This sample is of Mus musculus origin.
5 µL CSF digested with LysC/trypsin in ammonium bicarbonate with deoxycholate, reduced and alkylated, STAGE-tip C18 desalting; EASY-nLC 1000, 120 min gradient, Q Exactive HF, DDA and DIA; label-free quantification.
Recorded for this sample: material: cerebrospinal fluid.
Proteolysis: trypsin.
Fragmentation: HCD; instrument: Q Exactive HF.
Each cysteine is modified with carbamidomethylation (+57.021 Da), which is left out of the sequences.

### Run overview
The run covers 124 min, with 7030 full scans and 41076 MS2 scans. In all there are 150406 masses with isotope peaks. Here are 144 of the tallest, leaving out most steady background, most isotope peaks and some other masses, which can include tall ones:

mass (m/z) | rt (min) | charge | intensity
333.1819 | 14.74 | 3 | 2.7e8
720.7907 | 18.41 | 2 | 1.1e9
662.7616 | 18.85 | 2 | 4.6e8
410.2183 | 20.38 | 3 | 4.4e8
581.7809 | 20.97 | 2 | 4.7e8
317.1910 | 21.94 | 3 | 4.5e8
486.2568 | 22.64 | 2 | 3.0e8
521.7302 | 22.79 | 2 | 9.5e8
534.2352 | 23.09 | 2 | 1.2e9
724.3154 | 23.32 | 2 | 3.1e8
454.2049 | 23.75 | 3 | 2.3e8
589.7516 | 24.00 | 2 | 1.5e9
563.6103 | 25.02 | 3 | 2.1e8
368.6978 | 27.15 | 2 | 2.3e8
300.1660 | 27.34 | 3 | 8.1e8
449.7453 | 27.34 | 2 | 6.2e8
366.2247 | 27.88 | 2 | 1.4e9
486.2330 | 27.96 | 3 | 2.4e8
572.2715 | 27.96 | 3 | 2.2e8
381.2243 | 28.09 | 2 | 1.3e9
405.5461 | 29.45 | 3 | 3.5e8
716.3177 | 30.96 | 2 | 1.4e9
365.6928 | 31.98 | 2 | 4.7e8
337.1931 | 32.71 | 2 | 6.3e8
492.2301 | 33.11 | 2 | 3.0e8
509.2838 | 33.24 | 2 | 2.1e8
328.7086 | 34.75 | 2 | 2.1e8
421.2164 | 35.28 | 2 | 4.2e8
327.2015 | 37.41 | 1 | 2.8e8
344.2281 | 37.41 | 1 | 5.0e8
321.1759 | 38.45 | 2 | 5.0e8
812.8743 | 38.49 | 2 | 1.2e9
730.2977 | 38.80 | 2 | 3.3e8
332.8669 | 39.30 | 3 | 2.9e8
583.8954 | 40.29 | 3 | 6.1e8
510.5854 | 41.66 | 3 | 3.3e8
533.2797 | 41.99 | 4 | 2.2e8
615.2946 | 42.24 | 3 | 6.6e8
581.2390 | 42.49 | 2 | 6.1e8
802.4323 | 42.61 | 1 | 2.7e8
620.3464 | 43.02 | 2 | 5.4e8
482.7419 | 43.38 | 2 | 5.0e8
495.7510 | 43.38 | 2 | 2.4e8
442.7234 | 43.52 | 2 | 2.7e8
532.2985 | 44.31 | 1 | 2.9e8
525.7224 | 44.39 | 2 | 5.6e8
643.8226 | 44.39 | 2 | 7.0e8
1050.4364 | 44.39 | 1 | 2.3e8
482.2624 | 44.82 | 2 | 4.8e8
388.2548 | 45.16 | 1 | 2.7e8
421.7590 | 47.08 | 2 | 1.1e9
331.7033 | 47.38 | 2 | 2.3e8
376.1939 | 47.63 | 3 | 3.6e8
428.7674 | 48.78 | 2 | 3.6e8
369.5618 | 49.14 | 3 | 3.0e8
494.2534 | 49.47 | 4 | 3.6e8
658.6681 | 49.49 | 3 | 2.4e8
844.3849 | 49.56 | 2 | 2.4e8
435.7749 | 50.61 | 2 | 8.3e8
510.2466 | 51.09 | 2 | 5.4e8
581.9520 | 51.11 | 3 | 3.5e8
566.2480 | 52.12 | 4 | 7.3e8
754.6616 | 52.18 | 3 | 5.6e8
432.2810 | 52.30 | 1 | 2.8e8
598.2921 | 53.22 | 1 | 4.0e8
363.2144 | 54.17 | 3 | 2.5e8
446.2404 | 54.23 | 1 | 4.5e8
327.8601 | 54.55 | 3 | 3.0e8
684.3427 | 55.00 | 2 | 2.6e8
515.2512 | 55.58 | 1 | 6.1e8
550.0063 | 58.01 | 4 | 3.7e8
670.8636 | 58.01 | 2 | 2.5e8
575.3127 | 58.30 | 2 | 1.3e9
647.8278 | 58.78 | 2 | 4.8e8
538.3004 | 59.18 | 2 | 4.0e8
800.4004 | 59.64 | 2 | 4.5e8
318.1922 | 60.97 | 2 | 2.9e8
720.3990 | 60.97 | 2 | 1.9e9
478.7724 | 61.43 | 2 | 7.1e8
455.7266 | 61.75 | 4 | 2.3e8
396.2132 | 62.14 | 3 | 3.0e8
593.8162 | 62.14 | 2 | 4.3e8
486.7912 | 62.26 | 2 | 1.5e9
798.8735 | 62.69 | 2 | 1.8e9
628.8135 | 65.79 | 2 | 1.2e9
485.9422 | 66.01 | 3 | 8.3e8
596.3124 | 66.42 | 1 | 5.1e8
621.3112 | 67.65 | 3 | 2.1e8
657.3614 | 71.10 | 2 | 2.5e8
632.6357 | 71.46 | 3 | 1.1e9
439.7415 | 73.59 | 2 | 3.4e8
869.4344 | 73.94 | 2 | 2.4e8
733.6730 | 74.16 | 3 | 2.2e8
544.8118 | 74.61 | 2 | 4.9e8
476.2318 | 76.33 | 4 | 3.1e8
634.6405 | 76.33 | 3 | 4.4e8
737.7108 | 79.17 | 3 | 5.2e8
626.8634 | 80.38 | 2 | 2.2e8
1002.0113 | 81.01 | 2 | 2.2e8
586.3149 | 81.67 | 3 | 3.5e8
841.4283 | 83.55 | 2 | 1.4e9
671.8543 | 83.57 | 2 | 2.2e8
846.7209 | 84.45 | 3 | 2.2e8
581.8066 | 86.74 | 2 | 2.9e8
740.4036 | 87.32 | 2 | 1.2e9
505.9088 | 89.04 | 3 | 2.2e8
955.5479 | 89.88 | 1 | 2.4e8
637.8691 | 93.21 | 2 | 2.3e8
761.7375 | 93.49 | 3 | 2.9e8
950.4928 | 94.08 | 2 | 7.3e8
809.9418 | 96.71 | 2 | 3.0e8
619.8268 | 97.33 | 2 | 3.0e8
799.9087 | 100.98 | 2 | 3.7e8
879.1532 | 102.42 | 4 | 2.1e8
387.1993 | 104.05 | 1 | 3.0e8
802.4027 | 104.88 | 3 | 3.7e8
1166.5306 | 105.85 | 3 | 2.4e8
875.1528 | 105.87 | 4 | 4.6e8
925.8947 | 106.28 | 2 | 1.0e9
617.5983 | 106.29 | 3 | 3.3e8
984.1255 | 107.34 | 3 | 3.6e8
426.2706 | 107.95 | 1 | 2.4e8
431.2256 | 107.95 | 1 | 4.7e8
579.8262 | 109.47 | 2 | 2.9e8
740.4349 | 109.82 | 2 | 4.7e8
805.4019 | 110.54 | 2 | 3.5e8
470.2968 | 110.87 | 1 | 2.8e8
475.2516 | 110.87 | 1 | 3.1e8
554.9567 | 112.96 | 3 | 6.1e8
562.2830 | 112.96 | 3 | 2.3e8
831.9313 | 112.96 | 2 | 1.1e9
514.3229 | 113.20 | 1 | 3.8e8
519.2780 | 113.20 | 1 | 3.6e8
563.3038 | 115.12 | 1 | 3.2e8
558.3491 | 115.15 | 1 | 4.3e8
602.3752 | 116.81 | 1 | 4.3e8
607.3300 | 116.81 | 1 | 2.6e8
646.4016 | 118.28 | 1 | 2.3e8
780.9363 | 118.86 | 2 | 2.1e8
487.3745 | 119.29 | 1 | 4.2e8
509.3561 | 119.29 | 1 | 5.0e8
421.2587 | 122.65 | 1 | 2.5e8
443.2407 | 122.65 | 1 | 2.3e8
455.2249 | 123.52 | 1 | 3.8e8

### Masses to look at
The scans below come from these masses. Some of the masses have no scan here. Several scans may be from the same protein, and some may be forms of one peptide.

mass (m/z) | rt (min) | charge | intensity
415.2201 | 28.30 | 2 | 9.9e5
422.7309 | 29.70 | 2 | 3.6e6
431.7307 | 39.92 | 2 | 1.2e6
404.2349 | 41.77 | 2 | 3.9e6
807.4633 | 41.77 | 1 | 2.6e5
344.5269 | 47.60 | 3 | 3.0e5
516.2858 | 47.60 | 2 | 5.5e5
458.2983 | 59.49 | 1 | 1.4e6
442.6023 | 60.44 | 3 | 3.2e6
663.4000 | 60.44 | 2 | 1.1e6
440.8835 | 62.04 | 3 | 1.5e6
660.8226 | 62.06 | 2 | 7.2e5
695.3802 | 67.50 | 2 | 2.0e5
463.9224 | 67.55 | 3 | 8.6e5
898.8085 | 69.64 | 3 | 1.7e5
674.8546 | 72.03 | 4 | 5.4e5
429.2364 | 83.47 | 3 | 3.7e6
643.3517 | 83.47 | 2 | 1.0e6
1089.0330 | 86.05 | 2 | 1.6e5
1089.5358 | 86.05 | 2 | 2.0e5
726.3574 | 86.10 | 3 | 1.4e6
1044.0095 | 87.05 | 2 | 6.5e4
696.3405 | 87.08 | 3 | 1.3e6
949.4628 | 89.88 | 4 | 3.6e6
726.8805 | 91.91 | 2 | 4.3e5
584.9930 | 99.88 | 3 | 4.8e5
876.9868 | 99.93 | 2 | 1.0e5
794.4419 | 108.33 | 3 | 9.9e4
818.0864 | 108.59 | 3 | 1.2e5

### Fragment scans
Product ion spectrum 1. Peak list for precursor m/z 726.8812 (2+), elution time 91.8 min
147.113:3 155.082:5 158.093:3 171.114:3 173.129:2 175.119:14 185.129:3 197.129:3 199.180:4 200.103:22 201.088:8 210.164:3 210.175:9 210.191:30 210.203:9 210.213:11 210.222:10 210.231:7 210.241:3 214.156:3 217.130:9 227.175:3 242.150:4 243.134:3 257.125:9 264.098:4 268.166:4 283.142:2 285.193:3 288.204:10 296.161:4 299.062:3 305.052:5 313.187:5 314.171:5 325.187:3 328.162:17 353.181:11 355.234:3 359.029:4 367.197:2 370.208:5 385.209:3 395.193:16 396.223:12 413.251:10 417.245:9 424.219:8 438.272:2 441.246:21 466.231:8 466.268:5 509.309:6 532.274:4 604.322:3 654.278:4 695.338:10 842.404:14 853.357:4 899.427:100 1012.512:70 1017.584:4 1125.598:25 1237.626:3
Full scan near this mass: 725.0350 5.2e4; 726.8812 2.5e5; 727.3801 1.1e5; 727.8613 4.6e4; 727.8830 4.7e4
Plausible peptides:
#1 AGAQLIGFYDEIR [0.99]
Identified fragments:
y1-NH3: 158.093
int IG: 171.114
y1: 175.119
int LI-CO: 199.180
b3: 200.103
int QL-CO: 214.156
int LI: 227.175
int QL: 242.150
int EI: 243.134
int GAQ: 257.125
y2: 288.204
int AQL: 313.187
b4: 328.162
int QLI: 355.234
int GAQL: 370.208
a5: 413.251
y3: 417.245
b5-NH3: 424.219
b5: 441.246
y4: 532.274
y5: 695.338
y6: 842.404
y7: 899.427
y8: 1012.512
y9: 1125.598

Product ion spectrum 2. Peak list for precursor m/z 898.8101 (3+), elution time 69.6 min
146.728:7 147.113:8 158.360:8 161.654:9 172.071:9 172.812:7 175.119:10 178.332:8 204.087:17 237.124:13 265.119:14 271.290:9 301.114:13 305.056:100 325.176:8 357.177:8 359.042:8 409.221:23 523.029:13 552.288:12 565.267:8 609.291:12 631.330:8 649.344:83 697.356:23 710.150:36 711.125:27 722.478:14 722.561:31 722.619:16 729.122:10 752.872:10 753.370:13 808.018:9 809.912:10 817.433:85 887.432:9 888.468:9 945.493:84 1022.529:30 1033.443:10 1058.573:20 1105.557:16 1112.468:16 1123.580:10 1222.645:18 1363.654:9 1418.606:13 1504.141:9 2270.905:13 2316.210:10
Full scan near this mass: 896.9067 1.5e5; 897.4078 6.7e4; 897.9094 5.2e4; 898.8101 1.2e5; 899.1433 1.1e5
Plausible peptides:
#1 LVSDHLNSGVTVNGELIGAPAPPNGHK via the M+1 peak [0.90]
Identified fragments:
y1: 147.113
int NG: 172.071
int NGE: 301.114
y6(2+): 325.176
y8(2+): 409.221
y6: 649.344
b14(2+): 697.356
b15-H2O(2+): 752.872
b15-NH3(2+): 753.370
b16-NH3(2+): 809.912
y8: 817.433
y9: 888.468
y10: 945.493
b10: 1022.529
y11: 1058.573
b11-H2O: 1105.557
b11: 1123.580
b12: 1222.645

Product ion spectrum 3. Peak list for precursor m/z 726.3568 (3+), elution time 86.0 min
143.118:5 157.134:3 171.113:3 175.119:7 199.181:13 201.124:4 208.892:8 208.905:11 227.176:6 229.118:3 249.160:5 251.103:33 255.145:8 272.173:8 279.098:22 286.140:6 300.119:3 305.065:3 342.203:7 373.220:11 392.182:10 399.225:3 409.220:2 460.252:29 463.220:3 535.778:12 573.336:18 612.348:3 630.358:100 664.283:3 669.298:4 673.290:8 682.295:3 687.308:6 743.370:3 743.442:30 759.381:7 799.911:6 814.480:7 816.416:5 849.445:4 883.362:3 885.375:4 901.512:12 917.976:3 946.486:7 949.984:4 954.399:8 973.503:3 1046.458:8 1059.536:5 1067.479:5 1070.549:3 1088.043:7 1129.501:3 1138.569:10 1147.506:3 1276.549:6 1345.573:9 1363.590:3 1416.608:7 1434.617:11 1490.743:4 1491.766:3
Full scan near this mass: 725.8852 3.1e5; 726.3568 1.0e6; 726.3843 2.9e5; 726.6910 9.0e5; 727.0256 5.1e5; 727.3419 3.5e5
Plausible peptides:
#1 DYLASHPFDTESALGLSTPR [0.99]
Identified fragments:
int LG-CO: 143.118
int LG: 171.113
y1: 175.119
int LS: 201.124
a2: 251.103
y2-NH3: 255.145
y2: 272.173
b2: 279.098
int STP: 286.140
y3: 373.220
b3: 392.182
int LSTP: 399.225
int LASH: 409.220
y4: 460.252
b4: 463.220
y5: 573.336
y6-H2O: 612.348
y6: 630.358
b6-H2O: 669.298
b12-H2O(2+): 673.290
b12(2+): 682.295
b6: 687.308
y7: 743.442
y8: 814.480
y9: 901.512
y18(2+): 949.984
b9: 1046.458
b10-H2O: 1129.501
b10: 1147.506
b11: 1276.549
b12-H2O: 1345.573
b12: 1363.590
b13-H2O: 1416.608
b13: 1434.617
y14: 1490.743

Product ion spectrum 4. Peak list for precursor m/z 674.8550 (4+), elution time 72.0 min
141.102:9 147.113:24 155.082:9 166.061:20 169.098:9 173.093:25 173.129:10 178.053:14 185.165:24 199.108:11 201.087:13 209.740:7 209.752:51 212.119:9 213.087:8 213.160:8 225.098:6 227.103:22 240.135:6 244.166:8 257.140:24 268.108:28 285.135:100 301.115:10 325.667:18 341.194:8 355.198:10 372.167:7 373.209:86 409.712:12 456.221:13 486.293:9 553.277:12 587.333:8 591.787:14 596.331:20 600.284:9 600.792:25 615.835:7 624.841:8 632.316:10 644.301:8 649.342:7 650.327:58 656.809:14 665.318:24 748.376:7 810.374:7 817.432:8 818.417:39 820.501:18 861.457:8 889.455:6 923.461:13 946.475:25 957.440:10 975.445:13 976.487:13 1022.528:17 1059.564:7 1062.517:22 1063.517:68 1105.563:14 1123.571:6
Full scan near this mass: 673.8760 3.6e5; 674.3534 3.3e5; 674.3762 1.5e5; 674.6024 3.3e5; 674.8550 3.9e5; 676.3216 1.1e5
Plausible peptides:
#1 LVSDHLNSGVTVNGELIGAPAPPN[+0.9840]GHK via the M+2 peak [0.80]
Identified fragments:
y1: 147.113
a2: 185.165
b2: 213.160
int APA: 240.135
int NGE: 301.115
y6(2+): 325.667
y3: 341.194
y8(2+): 409.712
y4: 456.221
y5: 553.277
y6: 650.327
y8: 818.417
y9: 889.455
b9: 923.461
y10: 946.475
b10: 1022.528
y11: 1059.564
b11-H2O: 1105.563
b11: 1123.571

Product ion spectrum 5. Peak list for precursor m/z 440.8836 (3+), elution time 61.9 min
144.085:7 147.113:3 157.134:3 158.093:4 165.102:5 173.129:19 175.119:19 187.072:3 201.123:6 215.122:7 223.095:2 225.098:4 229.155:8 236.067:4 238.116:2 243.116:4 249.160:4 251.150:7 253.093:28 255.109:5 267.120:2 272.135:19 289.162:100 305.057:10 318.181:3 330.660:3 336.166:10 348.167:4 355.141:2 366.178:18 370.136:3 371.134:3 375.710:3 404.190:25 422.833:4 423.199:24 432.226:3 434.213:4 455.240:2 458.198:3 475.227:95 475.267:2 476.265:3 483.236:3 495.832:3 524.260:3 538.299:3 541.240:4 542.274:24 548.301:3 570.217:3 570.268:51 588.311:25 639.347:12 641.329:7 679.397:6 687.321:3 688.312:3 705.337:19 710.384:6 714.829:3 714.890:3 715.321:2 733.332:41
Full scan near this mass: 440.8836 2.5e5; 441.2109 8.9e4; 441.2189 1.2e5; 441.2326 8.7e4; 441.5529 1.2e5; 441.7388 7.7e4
Plausible peptides:
#1 DHLGFYIANS[+27.9949]R [0.85]
Identified fragments:
y1-NH3: 158.093
y1: 175.119
a2: 225.098
y4(2+): 238.116
int HL: 251.150
b2: 253.093
y2-H2O: 272.135
int LGF: 318.181
b3-H2O: 348.167
b3: 366.178
y3: 404.190
b4: 423.199
int HLGF: 455.240
y4-NH3: 458.198
y4: 475.227
a5: 542.274
b5: 570.268
y5: 588.311
a6: 705.337
b6-H2O: 715.321
b6: 733.332

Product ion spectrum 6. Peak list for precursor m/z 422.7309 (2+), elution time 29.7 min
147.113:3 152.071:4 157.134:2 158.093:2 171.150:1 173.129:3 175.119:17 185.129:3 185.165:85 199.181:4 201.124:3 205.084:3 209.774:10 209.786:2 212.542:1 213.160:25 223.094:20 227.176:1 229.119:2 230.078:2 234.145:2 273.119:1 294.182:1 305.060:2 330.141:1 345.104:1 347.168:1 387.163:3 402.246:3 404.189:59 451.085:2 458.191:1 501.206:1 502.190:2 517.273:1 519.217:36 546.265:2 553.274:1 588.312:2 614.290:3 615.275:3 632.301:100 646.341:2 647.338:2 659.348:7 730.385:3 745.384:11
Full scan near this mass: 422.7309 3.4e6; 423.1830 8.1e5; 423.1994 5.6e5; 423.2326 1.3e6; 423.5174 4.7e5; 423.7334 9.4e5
Plausible peptides:
#1 VILDGGDR [0.99]
Identified fragments:
y1-NH3: 158.093
y1: 175.119
a2: 185.165
int IL-CO: 199.181
int LD-CO: 201.124
b2: 213.160
int IL: 227.176
int LD: 229.119
int DGG: 230.078
y2-NH3: 273.119
y3-NH3: 330.141
int DGGD: 345.104
y3: 347.168
y4-NH3: 387.163
y4: 404.189
y5-H2O: 501.206
y5-NH3: 502.190
y5: 519.217
y6-H2O: 614.290
y6-NH3: 615.275
y6: 632.301
y7: 745.384

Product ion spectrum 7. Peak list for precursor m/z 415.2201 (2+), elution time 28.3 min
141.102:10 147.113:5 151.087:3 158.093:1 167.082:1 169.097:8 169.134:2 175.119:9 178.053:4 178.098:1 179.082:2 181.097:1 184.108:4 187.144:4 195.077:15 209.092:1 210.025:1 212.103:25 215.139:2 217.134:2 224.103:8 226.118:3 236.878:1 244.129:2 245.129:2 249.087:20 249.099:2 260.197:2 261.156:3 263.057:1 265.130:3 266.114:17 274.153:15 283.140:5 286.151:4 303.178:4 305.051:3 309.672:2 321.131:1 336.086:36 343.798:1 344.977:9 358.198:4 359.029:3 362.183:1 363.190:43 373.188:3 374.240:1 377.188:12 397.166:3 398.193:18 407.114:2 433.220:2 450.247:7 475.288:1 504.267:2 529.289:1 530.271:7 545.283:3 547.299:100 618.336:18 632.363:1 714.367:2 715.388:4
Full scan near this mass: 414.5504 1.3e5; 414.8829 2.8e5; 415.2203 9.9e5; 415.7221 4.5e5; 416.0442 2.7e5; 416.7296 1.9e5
Plausible peptides:
#1 NPAPFQR [0.99]
Identified fragments:
int PA-CO: 141.102
y1-NH3: 158.093
int PA: 169.097
y1: 175.119
a2: 184.108
b2-NH3: 195.077
b2: 212.103
int PF-CO: 217.134
int PF: 245.129
b3-H2O: 265.130
b3-NH3: 266.114
y4(2+): 274.153
b3: 283.140
y2-NH3: 286.151
y2: 303.178
y5(2+): 309.672
y6(2+): 358.198
b4-H2O: 362.183
int PFQ: 373.188
y3-NH3: 433.220
y3: 450.247
y4-H2O: 529.289
y4-NH3: 530.271
y4: 547.299
y5: 618.336
y6: 715.388

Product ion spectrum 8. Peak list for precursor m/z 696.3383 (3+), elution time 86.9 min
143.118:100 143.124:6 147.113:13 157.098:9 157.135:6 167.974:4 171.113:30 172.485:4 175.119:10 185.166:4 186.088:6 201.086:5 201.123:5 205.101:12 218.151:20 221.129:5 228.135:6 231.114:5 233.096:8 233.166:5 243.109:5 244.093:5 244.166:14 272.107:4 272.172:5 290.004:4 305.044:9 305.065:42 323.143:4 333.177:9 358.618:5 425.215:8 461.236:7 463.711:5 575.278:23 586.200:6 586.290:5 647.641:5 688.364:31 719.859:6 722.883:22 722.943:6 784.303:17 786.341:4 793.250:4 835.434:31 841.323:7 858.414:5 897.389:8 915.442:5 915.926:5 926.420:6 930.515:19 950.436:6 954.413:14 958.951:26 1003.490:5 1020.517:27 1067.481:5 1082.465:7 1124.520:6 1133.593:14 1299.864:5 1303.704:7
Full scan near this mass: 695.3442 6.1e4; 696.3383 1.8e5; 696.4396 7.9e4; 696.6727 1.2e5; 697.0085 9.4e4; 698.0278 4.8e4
Plausible peptides:
#1 GLSDNCHGLLGQFLNQDAK [0.99]
Identified fragments:
a2: 143.118
y1: 147.113
b2: 171.113
int GQ: 186.088
y2-NH3: 201.123
y2: 218.151
int LN: 228.135
int NQ: 243.109
int QD: 244.093
y3: 333.177
y4: 461.236
y5: 575.278
y6: 688.364
b7: 784.303
y7: 835.434
b8: 841.323
y16(2+): 915.442
b17-H2O(2+): 926.420
y17-NH3(2+): 950.436
b9: 954.413
y17(2+): 958.951
y9-NH3: 1003.490
y9: 1020.517
b11: 1124.520
y10: 1133.593
y12: 1303.704

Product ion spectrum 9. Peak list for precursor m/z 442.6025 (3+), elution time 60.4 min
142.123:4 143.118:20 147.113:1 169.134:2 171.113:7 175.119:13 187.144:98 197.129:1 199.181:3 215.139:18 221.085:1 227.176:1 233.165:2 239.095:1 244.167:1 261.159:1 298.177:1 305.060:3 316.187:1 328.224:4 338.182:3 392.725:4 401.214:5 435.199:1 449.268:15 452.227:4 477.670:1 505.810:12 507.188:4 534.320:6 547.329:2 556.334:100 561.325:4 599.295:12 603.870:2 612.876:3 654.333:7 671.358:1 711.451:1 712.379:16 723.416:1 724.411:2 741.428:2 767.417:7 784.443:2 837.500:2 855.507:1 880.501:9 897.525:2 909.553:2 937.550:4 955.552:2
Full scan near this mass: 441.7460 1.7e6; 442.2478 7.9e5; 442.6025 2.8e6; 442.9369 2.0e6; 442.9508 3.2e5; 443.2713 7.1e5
Plausible peptides:
#1 TITILINRPER [0.99]
Identified fragments:
y1: 175.119
a2: 187.144
b2-H2O: 197.129
int IL-CO: 199.181
b2: 215.139
int IL: 227.176
b3-H2O: 298.177
b3: 316.187
int ITI: 328.224
y6(2+): 392.725
y3: 401.214
y7(2+): 449.268
y8(2+): 505.810
y9-H2O(2+): 547.329
y9(2+): 556.334
y10-H2O(2+): 603.870
y10(2+): 612.876
y5-NH3: 654.333
y5: 671.358
y6-NH3: 767.417
y6: 784.443
y7-NH3: 880.501
y7: 897.525

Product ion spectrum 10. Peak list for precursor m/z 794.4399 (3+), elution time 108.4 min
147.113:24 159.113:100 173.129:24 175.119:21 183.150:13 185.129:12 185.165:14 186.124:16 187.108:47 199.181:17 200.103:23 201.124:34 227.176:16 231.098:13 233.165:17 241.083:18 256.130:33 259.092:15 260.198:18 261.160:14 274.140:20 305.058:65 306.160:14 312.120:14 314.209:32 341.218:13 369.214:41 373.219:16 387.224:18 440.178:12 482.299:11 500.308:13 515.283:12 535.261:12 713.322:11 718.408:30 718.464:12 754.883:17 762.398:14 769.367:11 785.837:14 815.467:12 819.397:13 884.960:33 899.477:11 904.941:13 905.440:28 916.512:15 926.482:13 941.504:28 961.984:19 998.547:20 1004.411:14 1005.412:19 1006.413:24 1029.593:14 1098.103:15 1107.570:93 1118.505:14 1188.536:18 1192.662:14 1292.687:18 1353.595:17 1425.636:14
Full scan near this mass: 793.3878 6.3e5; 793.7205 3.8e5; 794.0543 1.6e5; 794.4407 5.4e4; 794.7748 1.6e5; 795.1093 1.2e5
Plausible peptides:
#1 SVSLIIFLTDGKPTFGETNTLK [0.99]
Identified fragments:
y1: 147.113
a2: 159.113
b2: 187.108
b3-H2O: 256.130
y2: 260.198
b3: 274.140
int SLI: 314.209
b4-H2O: 369.214
b4: 387.224
b5-H2O: 482.299
b5: 500.308
y14(2+): 754.883
y7: 762.398
y16(2+): 884.960
y17(2+): 941.504
y20(2+): 1098.103
y10: 1107.570
y12: 1292.687

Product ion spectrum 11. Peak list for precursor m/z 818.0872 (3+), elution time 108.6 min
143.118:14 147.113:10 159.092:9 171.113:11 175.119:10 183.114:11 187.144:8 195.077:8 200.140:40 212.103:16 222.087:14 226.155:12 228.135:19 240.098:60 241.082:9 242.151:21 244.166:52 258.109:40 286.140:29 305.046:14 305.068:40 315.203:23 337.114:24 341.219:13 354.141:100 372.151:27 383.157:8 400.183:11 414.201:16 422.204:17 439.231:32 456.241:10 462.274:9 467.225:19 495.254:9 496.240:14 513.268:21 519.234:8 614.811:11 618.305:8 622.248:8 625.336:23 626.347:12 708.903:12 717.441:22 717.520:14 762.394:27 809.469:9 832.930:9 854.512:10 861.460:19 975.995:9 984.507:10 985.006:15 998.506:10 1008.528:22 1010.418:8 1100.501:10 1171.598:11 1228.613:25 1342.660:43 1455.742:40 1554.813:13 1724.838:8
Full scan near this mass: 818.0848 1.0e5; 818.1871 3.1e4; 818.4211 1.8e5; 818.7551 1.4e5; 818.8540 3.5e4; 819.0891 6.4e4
Plausible peptides:
#1 EQNIGDIQVLNGYFVHYFAPK [0.99]
Identified fragments:
int IG-CO: 143.118
y1: 147.113
int IG: 171.113
int NI-CO: 200.140
y2-H2O: 226.155
int NI: 228.135
b2-H2O: 240.098
b2-NH3: 241.082
int IQ: 242.151
y2: 244.166
b2: 258.109
int IGD: 286.140
y3: 315.203
int IQV: 341.219
b3-H2O: 354.141
b3: 372.151
int NIGD: 400.183
int GDIQ: 414.201
y4: 462.274
b4-H2O: 467.225
int HYFA: 519.234
y10(2+): 614.811
y5: 625.336
y6: 762.394
y7: 861.460
y17-NH3(2+): 975.995
y17(2+): 984.507
y17(2+) M+1: 985.006
y8: 1008.528
y9: 1171.598
y10: 1228.613
y11: 1342.660
y12: 1455.742
y13: 1554.813

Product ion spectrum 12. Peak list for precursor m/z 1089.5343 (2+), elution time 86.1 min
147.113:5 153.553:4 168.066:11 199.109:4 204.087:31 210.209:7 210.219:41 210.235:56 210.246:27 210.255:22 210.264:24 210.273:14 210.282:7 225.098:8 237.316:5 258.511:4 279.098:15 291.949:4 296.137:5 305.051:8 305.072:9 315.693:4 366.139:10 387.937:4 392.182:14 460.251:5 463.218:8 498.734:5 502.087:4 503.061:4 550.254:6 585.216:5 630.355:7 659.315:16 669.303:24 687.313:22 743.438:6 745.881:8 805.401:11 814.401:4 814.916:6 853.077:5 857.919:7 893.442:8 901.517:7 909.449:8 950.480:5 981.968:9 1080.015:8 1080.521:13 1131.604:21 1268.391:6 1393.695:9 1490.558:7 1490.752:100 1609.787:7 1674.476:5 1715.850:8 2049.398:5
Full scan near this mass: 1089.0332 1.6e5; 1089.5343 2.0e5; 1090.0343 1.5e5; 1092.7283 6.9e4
Plausible peptides:
#1 DYLASHPFDTESALGLSTPR via the M+1 peak [0.99]
Identified fragments:
int TP: 199.109
int SH: 225.098
b2: 279.098
int ASH: 296.137
b3: 392.182
y4: 460.251
b4: 463.218
b5: 550.254
y6: 630.355
a6: 659.315
b6-H2O: 669.303
b6: 687.313
y7: 743.438
y14(2+): 745.881
y15-H2O(2+): 805.401
y15(2+): 814.401
y16(2+): 857.919
y17(2+): 893.442
y9: 901.517
parent-H2O(2+): 1080.015
parent-NH3(2+): 1080.521
y11: 1131.604
y13: 1393.695
y14: 1490.752
y15-H2O: 1609.787

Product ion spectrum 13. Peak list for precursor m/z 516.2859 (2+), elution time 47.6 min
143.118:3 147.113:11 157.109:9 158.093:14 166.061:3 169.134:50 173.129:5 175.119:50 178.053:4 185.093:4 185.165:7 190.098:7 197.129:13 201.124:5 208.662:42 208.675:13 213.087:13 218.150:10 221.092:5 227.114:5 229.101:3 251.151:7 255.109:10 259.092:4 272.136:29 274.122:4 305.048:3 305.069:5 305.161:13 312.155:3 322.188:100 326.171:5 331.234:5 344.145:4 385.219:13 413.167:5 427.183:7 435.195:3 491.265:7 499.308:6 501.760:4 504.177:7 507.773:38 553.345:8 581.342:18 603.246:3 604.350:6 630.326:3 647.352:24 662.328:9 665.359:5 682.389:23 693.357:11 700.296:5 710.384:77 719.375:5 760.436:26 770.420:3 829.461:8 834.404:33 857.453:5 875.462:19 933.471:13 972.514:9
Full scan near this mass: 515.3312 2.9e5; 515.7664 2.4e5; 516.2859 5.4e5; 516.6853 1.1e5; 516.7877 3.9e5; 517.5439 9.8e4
Plausible peptides:
#1 RDIPVEFR [0.99]
Identified fragments:
y1-H2O: 157.109
y1-NH3: 158.093
int PV-CO: 169.134
y1: 175.119
int PV: 197.129
b2-NH3: 255.109
b2: 272.136
y2-NH3: 305.161
y2: 322.188
int DIP: 326.171
b3: 385.219
parent-NH3(2+): 507.773
a5: 553.345
b5: 581.342
y5-NH3: 630.326
y5: 647.352
a6: 682.389
b6-NH3: 693.357
b6: 710.384
y6: 760.436
a7: 829.461
b7: 857.453
y7: 875.462

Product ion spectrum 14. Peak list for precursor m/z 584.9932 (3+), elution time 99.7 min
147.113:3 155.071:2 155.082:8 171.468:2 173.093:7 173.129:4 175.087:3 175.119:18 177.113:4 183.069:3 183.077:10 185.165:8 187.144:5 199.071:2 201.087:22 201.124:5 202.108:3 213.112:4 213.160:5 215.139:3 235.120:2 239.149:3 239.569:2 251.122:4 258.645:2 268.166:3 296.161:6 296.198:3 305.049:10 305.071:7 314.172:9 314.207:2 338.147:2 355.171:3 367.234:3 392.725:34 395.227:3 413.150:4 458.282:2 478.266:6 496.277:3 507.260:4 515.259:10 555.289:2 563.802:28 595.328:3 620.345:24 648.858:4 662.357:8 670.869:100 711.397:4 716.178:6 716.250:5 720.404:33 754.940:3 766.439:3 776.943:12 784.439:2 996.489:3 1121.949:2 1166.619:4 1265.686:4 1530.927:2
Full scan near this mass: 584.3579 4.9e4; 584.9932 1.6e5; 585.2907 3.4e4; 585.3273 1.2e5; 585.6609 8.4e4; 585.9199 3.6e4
Plausible peptides:
#1 EALVTILNDLRPQDR [0.99]
Identified fragments:
a2: 173.093
int VT-CO: 173.129
y1: 175.119
b2-H2O: 183.077
int LV-CO: 185.165
int TI-CO: 187.144
b2: 201.087
int VT: 201.124
int LV: 213.160
int TI: 215.139
b3-H2O: 296.161
int LVT-H2O: 296.198
b3: 314.172
int LVT: 314.207
y6(2+): 392.725
b4-H2O: 395.227
b5-H2O: 496.277
y8(2+): 507.260
y4: 515.259
y9-NH3(2+): 555.289
y9(2+): 563.802
y10(2+): 620.345
y11-NH3(2+): 662.357
y11(2+): 670.869
y12-H2O(2+): 711.397
y12(2+): 720.404
y6-H2O: 766.439
y13(2+): 776.943
y6: 784.439
y8-NH3: 996.489

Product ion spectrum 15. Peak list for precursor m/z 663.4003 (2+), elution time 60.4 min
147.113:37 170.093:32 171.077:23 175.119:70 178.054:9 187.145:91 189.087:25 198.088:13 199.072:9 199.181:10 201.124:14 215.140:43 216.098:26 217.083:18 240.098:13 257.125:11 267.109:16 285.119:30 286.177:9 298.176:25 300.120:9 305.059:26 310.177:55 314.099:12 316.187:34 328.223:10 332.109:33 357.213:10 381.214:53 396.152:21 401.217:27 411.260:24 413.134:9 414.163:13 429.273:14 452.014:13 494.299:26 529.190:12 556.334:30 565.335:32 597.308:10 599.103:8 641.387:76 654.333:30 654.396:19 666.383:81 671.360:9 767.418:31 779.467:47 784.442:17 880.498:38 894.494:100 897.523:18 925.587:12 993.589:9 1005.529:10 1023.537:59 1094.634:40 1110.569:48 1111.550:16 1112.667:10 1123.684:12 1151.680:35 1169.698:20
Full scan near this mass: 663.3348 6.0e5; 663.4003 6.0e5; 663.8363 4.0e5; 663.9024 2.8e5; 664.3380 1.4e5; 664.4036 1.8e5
The same neutral mass as scan 9, in a different charge state and at about the same time. The peaks in common include that scan's b2, b3, y1, y3, y5, y6, y7 and y9(2+).
Plausible peptides:
#1 TITILINRPER [0.99]
Identified fragments:
y1: 175.119
a2: 187.145
b2: 215.140
b3-H2O: 298.176
b3: 316.187
int ITI: 328.223
y3: 401.217
b4-H2O: 411.260
b4: 429.273
y9(2+): 556.334
y5-NH3: 654.333
parent-H2O(2+): 654.396
y5: 671.360
y6-NH3: 767.418
y6: 784.442
y7-NH3: 880.498
y7: 897.523
b8: 925.587
y8-NH3: 993.589
y9-NH3: 1094.634
a10: 1123.684
b10: 1151.680
Likely interfering peptide: GGTSEDITALAYK [z=2] - y1 147.113, b3 216.098, y2 310.177, y3 381.214, y4 494.299, y5 565.335, y6 666.383, y7 779.467, y8 894.494, y9 1023.537, y10 1110.569

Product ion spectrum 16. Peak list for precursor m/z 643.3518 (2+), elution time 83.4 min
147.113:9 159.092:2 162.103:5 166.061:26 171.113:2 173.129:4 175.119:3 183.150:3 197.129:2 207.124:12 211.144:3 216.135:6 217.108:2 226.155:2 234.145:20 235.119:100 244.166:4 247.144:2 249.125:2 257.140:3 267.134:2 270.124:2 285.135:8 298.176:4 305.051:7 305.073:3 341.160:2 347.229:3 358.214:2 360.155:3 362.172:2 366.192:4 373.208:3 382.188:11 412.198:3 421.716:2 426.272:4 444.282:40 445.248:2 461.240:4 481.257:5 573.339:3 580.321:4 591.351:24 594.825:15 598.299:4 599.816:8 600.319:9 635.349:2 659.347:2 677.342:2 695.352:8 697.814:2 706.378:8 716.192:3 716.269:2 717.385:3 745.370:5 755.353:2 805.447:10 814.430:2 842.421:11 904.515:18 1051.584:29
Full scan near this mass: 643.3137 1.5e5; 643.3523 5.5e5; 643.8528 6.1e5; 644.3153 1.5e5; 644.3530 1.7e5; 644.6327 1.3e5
Plausible peptides:
#1 PHFVVDFPLSK [0.99]
Identified fragments:
y1: 147.113
int PL-CO: 183.150
a2: 207.124
int PL: 211.144
y2-H2O: 216.135
b2-H2O: 217.108
y2: 234.145
b2: 235.119
int FV: 247.144
int HF-CO: 257.140
int HF: 285.135
int PLS: 298.176
y3: 347.229
int FPL: 358.214
int DFP: 360.155
int VDF: 362.172
b3: 382.188
b7(2+): 421.716
y4-H2O: 426.272
y4: 444.282
int FPLS: 445.248
b8-H2O(2+): 461.240
b4: 481.257
y5-H2O: 573.339
b5: 580.321
y5: 591.351
y10(2+): 594.825
b6-H2O: 677.342
b6: 695.352
y6: 706.378
y7: 805.447
a7: 814.430
b7: 842.421
y8: 904.515
y9: 1051.584

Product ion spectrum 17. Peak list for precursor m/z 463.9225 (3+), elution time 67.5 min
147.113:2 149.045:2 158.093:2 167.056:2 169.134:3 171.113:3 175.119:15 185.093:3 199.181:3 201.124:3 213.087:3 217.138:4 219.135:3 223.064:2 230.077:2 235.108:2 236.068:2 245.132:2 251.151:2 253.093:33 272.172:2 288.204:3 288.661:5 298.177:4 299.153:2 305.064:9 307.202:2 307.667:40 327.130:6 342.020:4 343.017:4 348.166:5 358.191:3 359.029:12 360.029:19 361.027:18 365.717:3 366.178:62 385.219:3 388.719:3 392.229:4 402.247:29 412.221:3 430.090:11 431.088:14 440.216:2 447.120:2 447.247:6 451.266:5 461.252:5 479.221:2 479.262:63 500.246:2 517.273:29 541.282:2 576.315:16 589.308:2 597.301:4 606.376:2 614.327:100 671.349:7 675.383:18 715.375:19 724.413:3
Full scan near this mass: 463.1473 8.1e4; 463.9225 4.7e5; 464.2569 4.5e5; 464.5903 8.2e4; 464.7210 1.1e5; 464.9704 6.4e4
Plausible peptides:
#1 DHLLPVTPDNIR [0.99]
Identified fragments:
y1-NH3: 158.093
y1: 175.119
int PD-CO: 185.093
int VT: 201.124
int PD: 213.087
int DN: 230.077
int HL: 251.151
b2: 253.093
y2: 288.204
b5(2+): 288.661
int PVT: 298.177
y5-NH3(2+): 299.153
y5(2+): 307.667
int PDN: 327.130
b3-H2O: 348.166
y6(2+): 358.191
b3: 366.178
y3-NH3: 385.219
b7(2+): 388.719
y3: 402.247
int PDNI: 440.216
y8-H2O(2+): 447.247
a4: 451.266
b4-H2O: 461.252
b4: 479.262
y4-NH3: 500.246
y4: 517.273
b5: 576.315
y5-NH3: 597.301
y5: 614.327
b6: 675.383
y6: 715.375

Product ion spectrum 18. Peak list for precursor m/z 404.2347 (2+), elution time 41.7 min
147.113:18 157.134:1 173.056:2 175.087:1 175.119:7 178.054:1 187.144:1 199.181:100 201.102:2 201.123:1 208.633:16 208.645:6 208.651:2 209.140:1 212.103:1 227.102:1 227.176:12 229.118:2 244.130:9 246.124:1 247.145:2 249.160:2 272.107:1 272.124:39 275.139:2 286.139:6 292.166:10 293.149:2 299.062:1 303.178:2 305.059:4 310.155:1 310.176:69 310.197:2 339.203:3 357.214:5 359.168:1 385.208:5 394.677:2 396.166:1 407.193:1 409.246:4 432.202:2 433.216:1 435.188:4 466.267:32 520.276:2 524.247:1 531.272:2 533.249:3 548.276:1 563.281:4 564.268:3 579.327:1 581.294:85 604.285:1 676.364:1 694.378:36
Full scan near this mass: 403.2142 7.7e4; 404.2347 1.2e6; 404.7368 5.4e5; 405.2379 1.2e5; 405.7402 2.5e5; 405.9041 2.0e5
Plausible peptides:
#1 LIDGVYK [0.99]
Identified fragments:
y1: 147.113
int DG: 173.056
a2: 199.181
int ID-CO: 201.123
b2: 227.176
int ID: 229.118
int DGV: 272.124
int IDG: 286.139
y2-H2O: 292.166
y2-NH3: 293.149
y2: 310.176
int IDGV: 385.208
y3: 409.246
int DGVY: 435.188
y4: 466.267
y5-H2O: 563.281
y5-NH3: 564.268
y5: 581.294
y6-H2O: 676.364
y6: 694.378

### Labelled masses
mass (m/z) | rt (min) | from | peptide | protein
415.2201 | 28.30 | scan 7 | NPAPFQR | Itih5
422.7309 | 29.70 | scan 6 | VILDGGDR | Itih5
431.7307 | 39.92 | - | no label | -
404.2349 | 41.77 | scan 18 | LIDGVYK | Itih5
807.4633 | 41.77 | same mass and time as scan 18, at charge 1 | LIDGVYK | Itih5
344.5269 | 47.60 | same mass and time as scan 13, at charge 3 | RDIPVEFR | Itih5
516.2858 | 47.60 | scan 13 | RDIPVEFR | Itih5
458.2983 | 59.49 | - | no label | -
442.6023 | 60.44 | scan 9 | TITILINRPER | Itih5
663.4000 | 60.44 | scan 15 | TITILINRPER | Itih5
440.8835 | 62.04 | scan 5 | DHLGFYIANS[+27.9949]R | Itih5
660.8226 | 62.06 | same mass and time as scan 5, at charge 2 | DHLGFYIANS[+27.9949]R | Itih5
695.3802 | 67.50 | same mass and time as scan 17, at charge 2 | DHLLPVTPDNIR | Itih5
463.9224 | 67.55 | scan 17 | DHLLPVTPDNIR | Itih5
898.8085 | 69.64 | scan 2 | LVSDHLNSGVTVNGELIGAPAPPNGHK via the M+1 peak | Itih5
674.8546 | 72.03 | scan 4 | LVSDHLNSGVTVNGELIGAPAPPN[+0.9840]GHK via the M+2 peak (uncertain) | Itih5, if the peptide is right
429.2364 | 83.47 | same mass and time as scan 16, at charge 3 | PHFVVDFPLSK | Itih5
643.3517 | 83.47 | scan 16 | PHFVVDFPLSK | Itih5
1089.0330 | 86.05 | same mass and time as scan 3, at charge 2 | DYLASHPFDTESALGLSTPR | Itih5
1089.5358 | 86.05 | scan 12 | DYLASHPFDTESALGLSTPR via the M+1 peak | Itih5
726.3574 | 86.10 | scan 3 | DYLASHPFDTESALGLSTPR | Itih5
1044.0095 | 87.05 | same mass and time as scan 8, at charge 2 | GLSDNCHGLLGQFLNQDAK | Itih5
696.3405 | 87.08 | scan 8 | GLSDNCHGLLGQFLNQDAK | Itih5
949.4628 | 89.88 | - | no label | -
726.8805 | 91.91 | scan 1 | AGAQLIGFYDEIR | Itih5
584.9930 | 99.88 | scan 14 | EALVTILNDLRPQDR | Itih5
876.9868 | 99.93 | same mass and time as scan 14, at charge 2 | EALVTILNDLRPQDR | Itih5
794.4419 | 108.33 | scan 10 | SVSLIIFLTDGKPTFGETNTLK | Itih5
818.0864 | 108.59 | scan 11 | EQNIGDIQVLNGYFVHYFAPK | Itih5

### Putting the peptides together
- Scans 1, 2, 3, 5, 6, 7, 8, 9, 10, 11, 12, 13, 14, 15, 16, 17 and 18: 15 peptides of Inter-alpha-trypsin inhibitor heavy chain H5 (Itih5, Q8BJD1). These scans cover residues 267-287, 316-330, 345-356, 397-418, 467-479, 543-550, 682-692, 709-735, 743-753, 763-770, 815-851 and 914-940 of its 952 residues. Scan 4 may belong here too.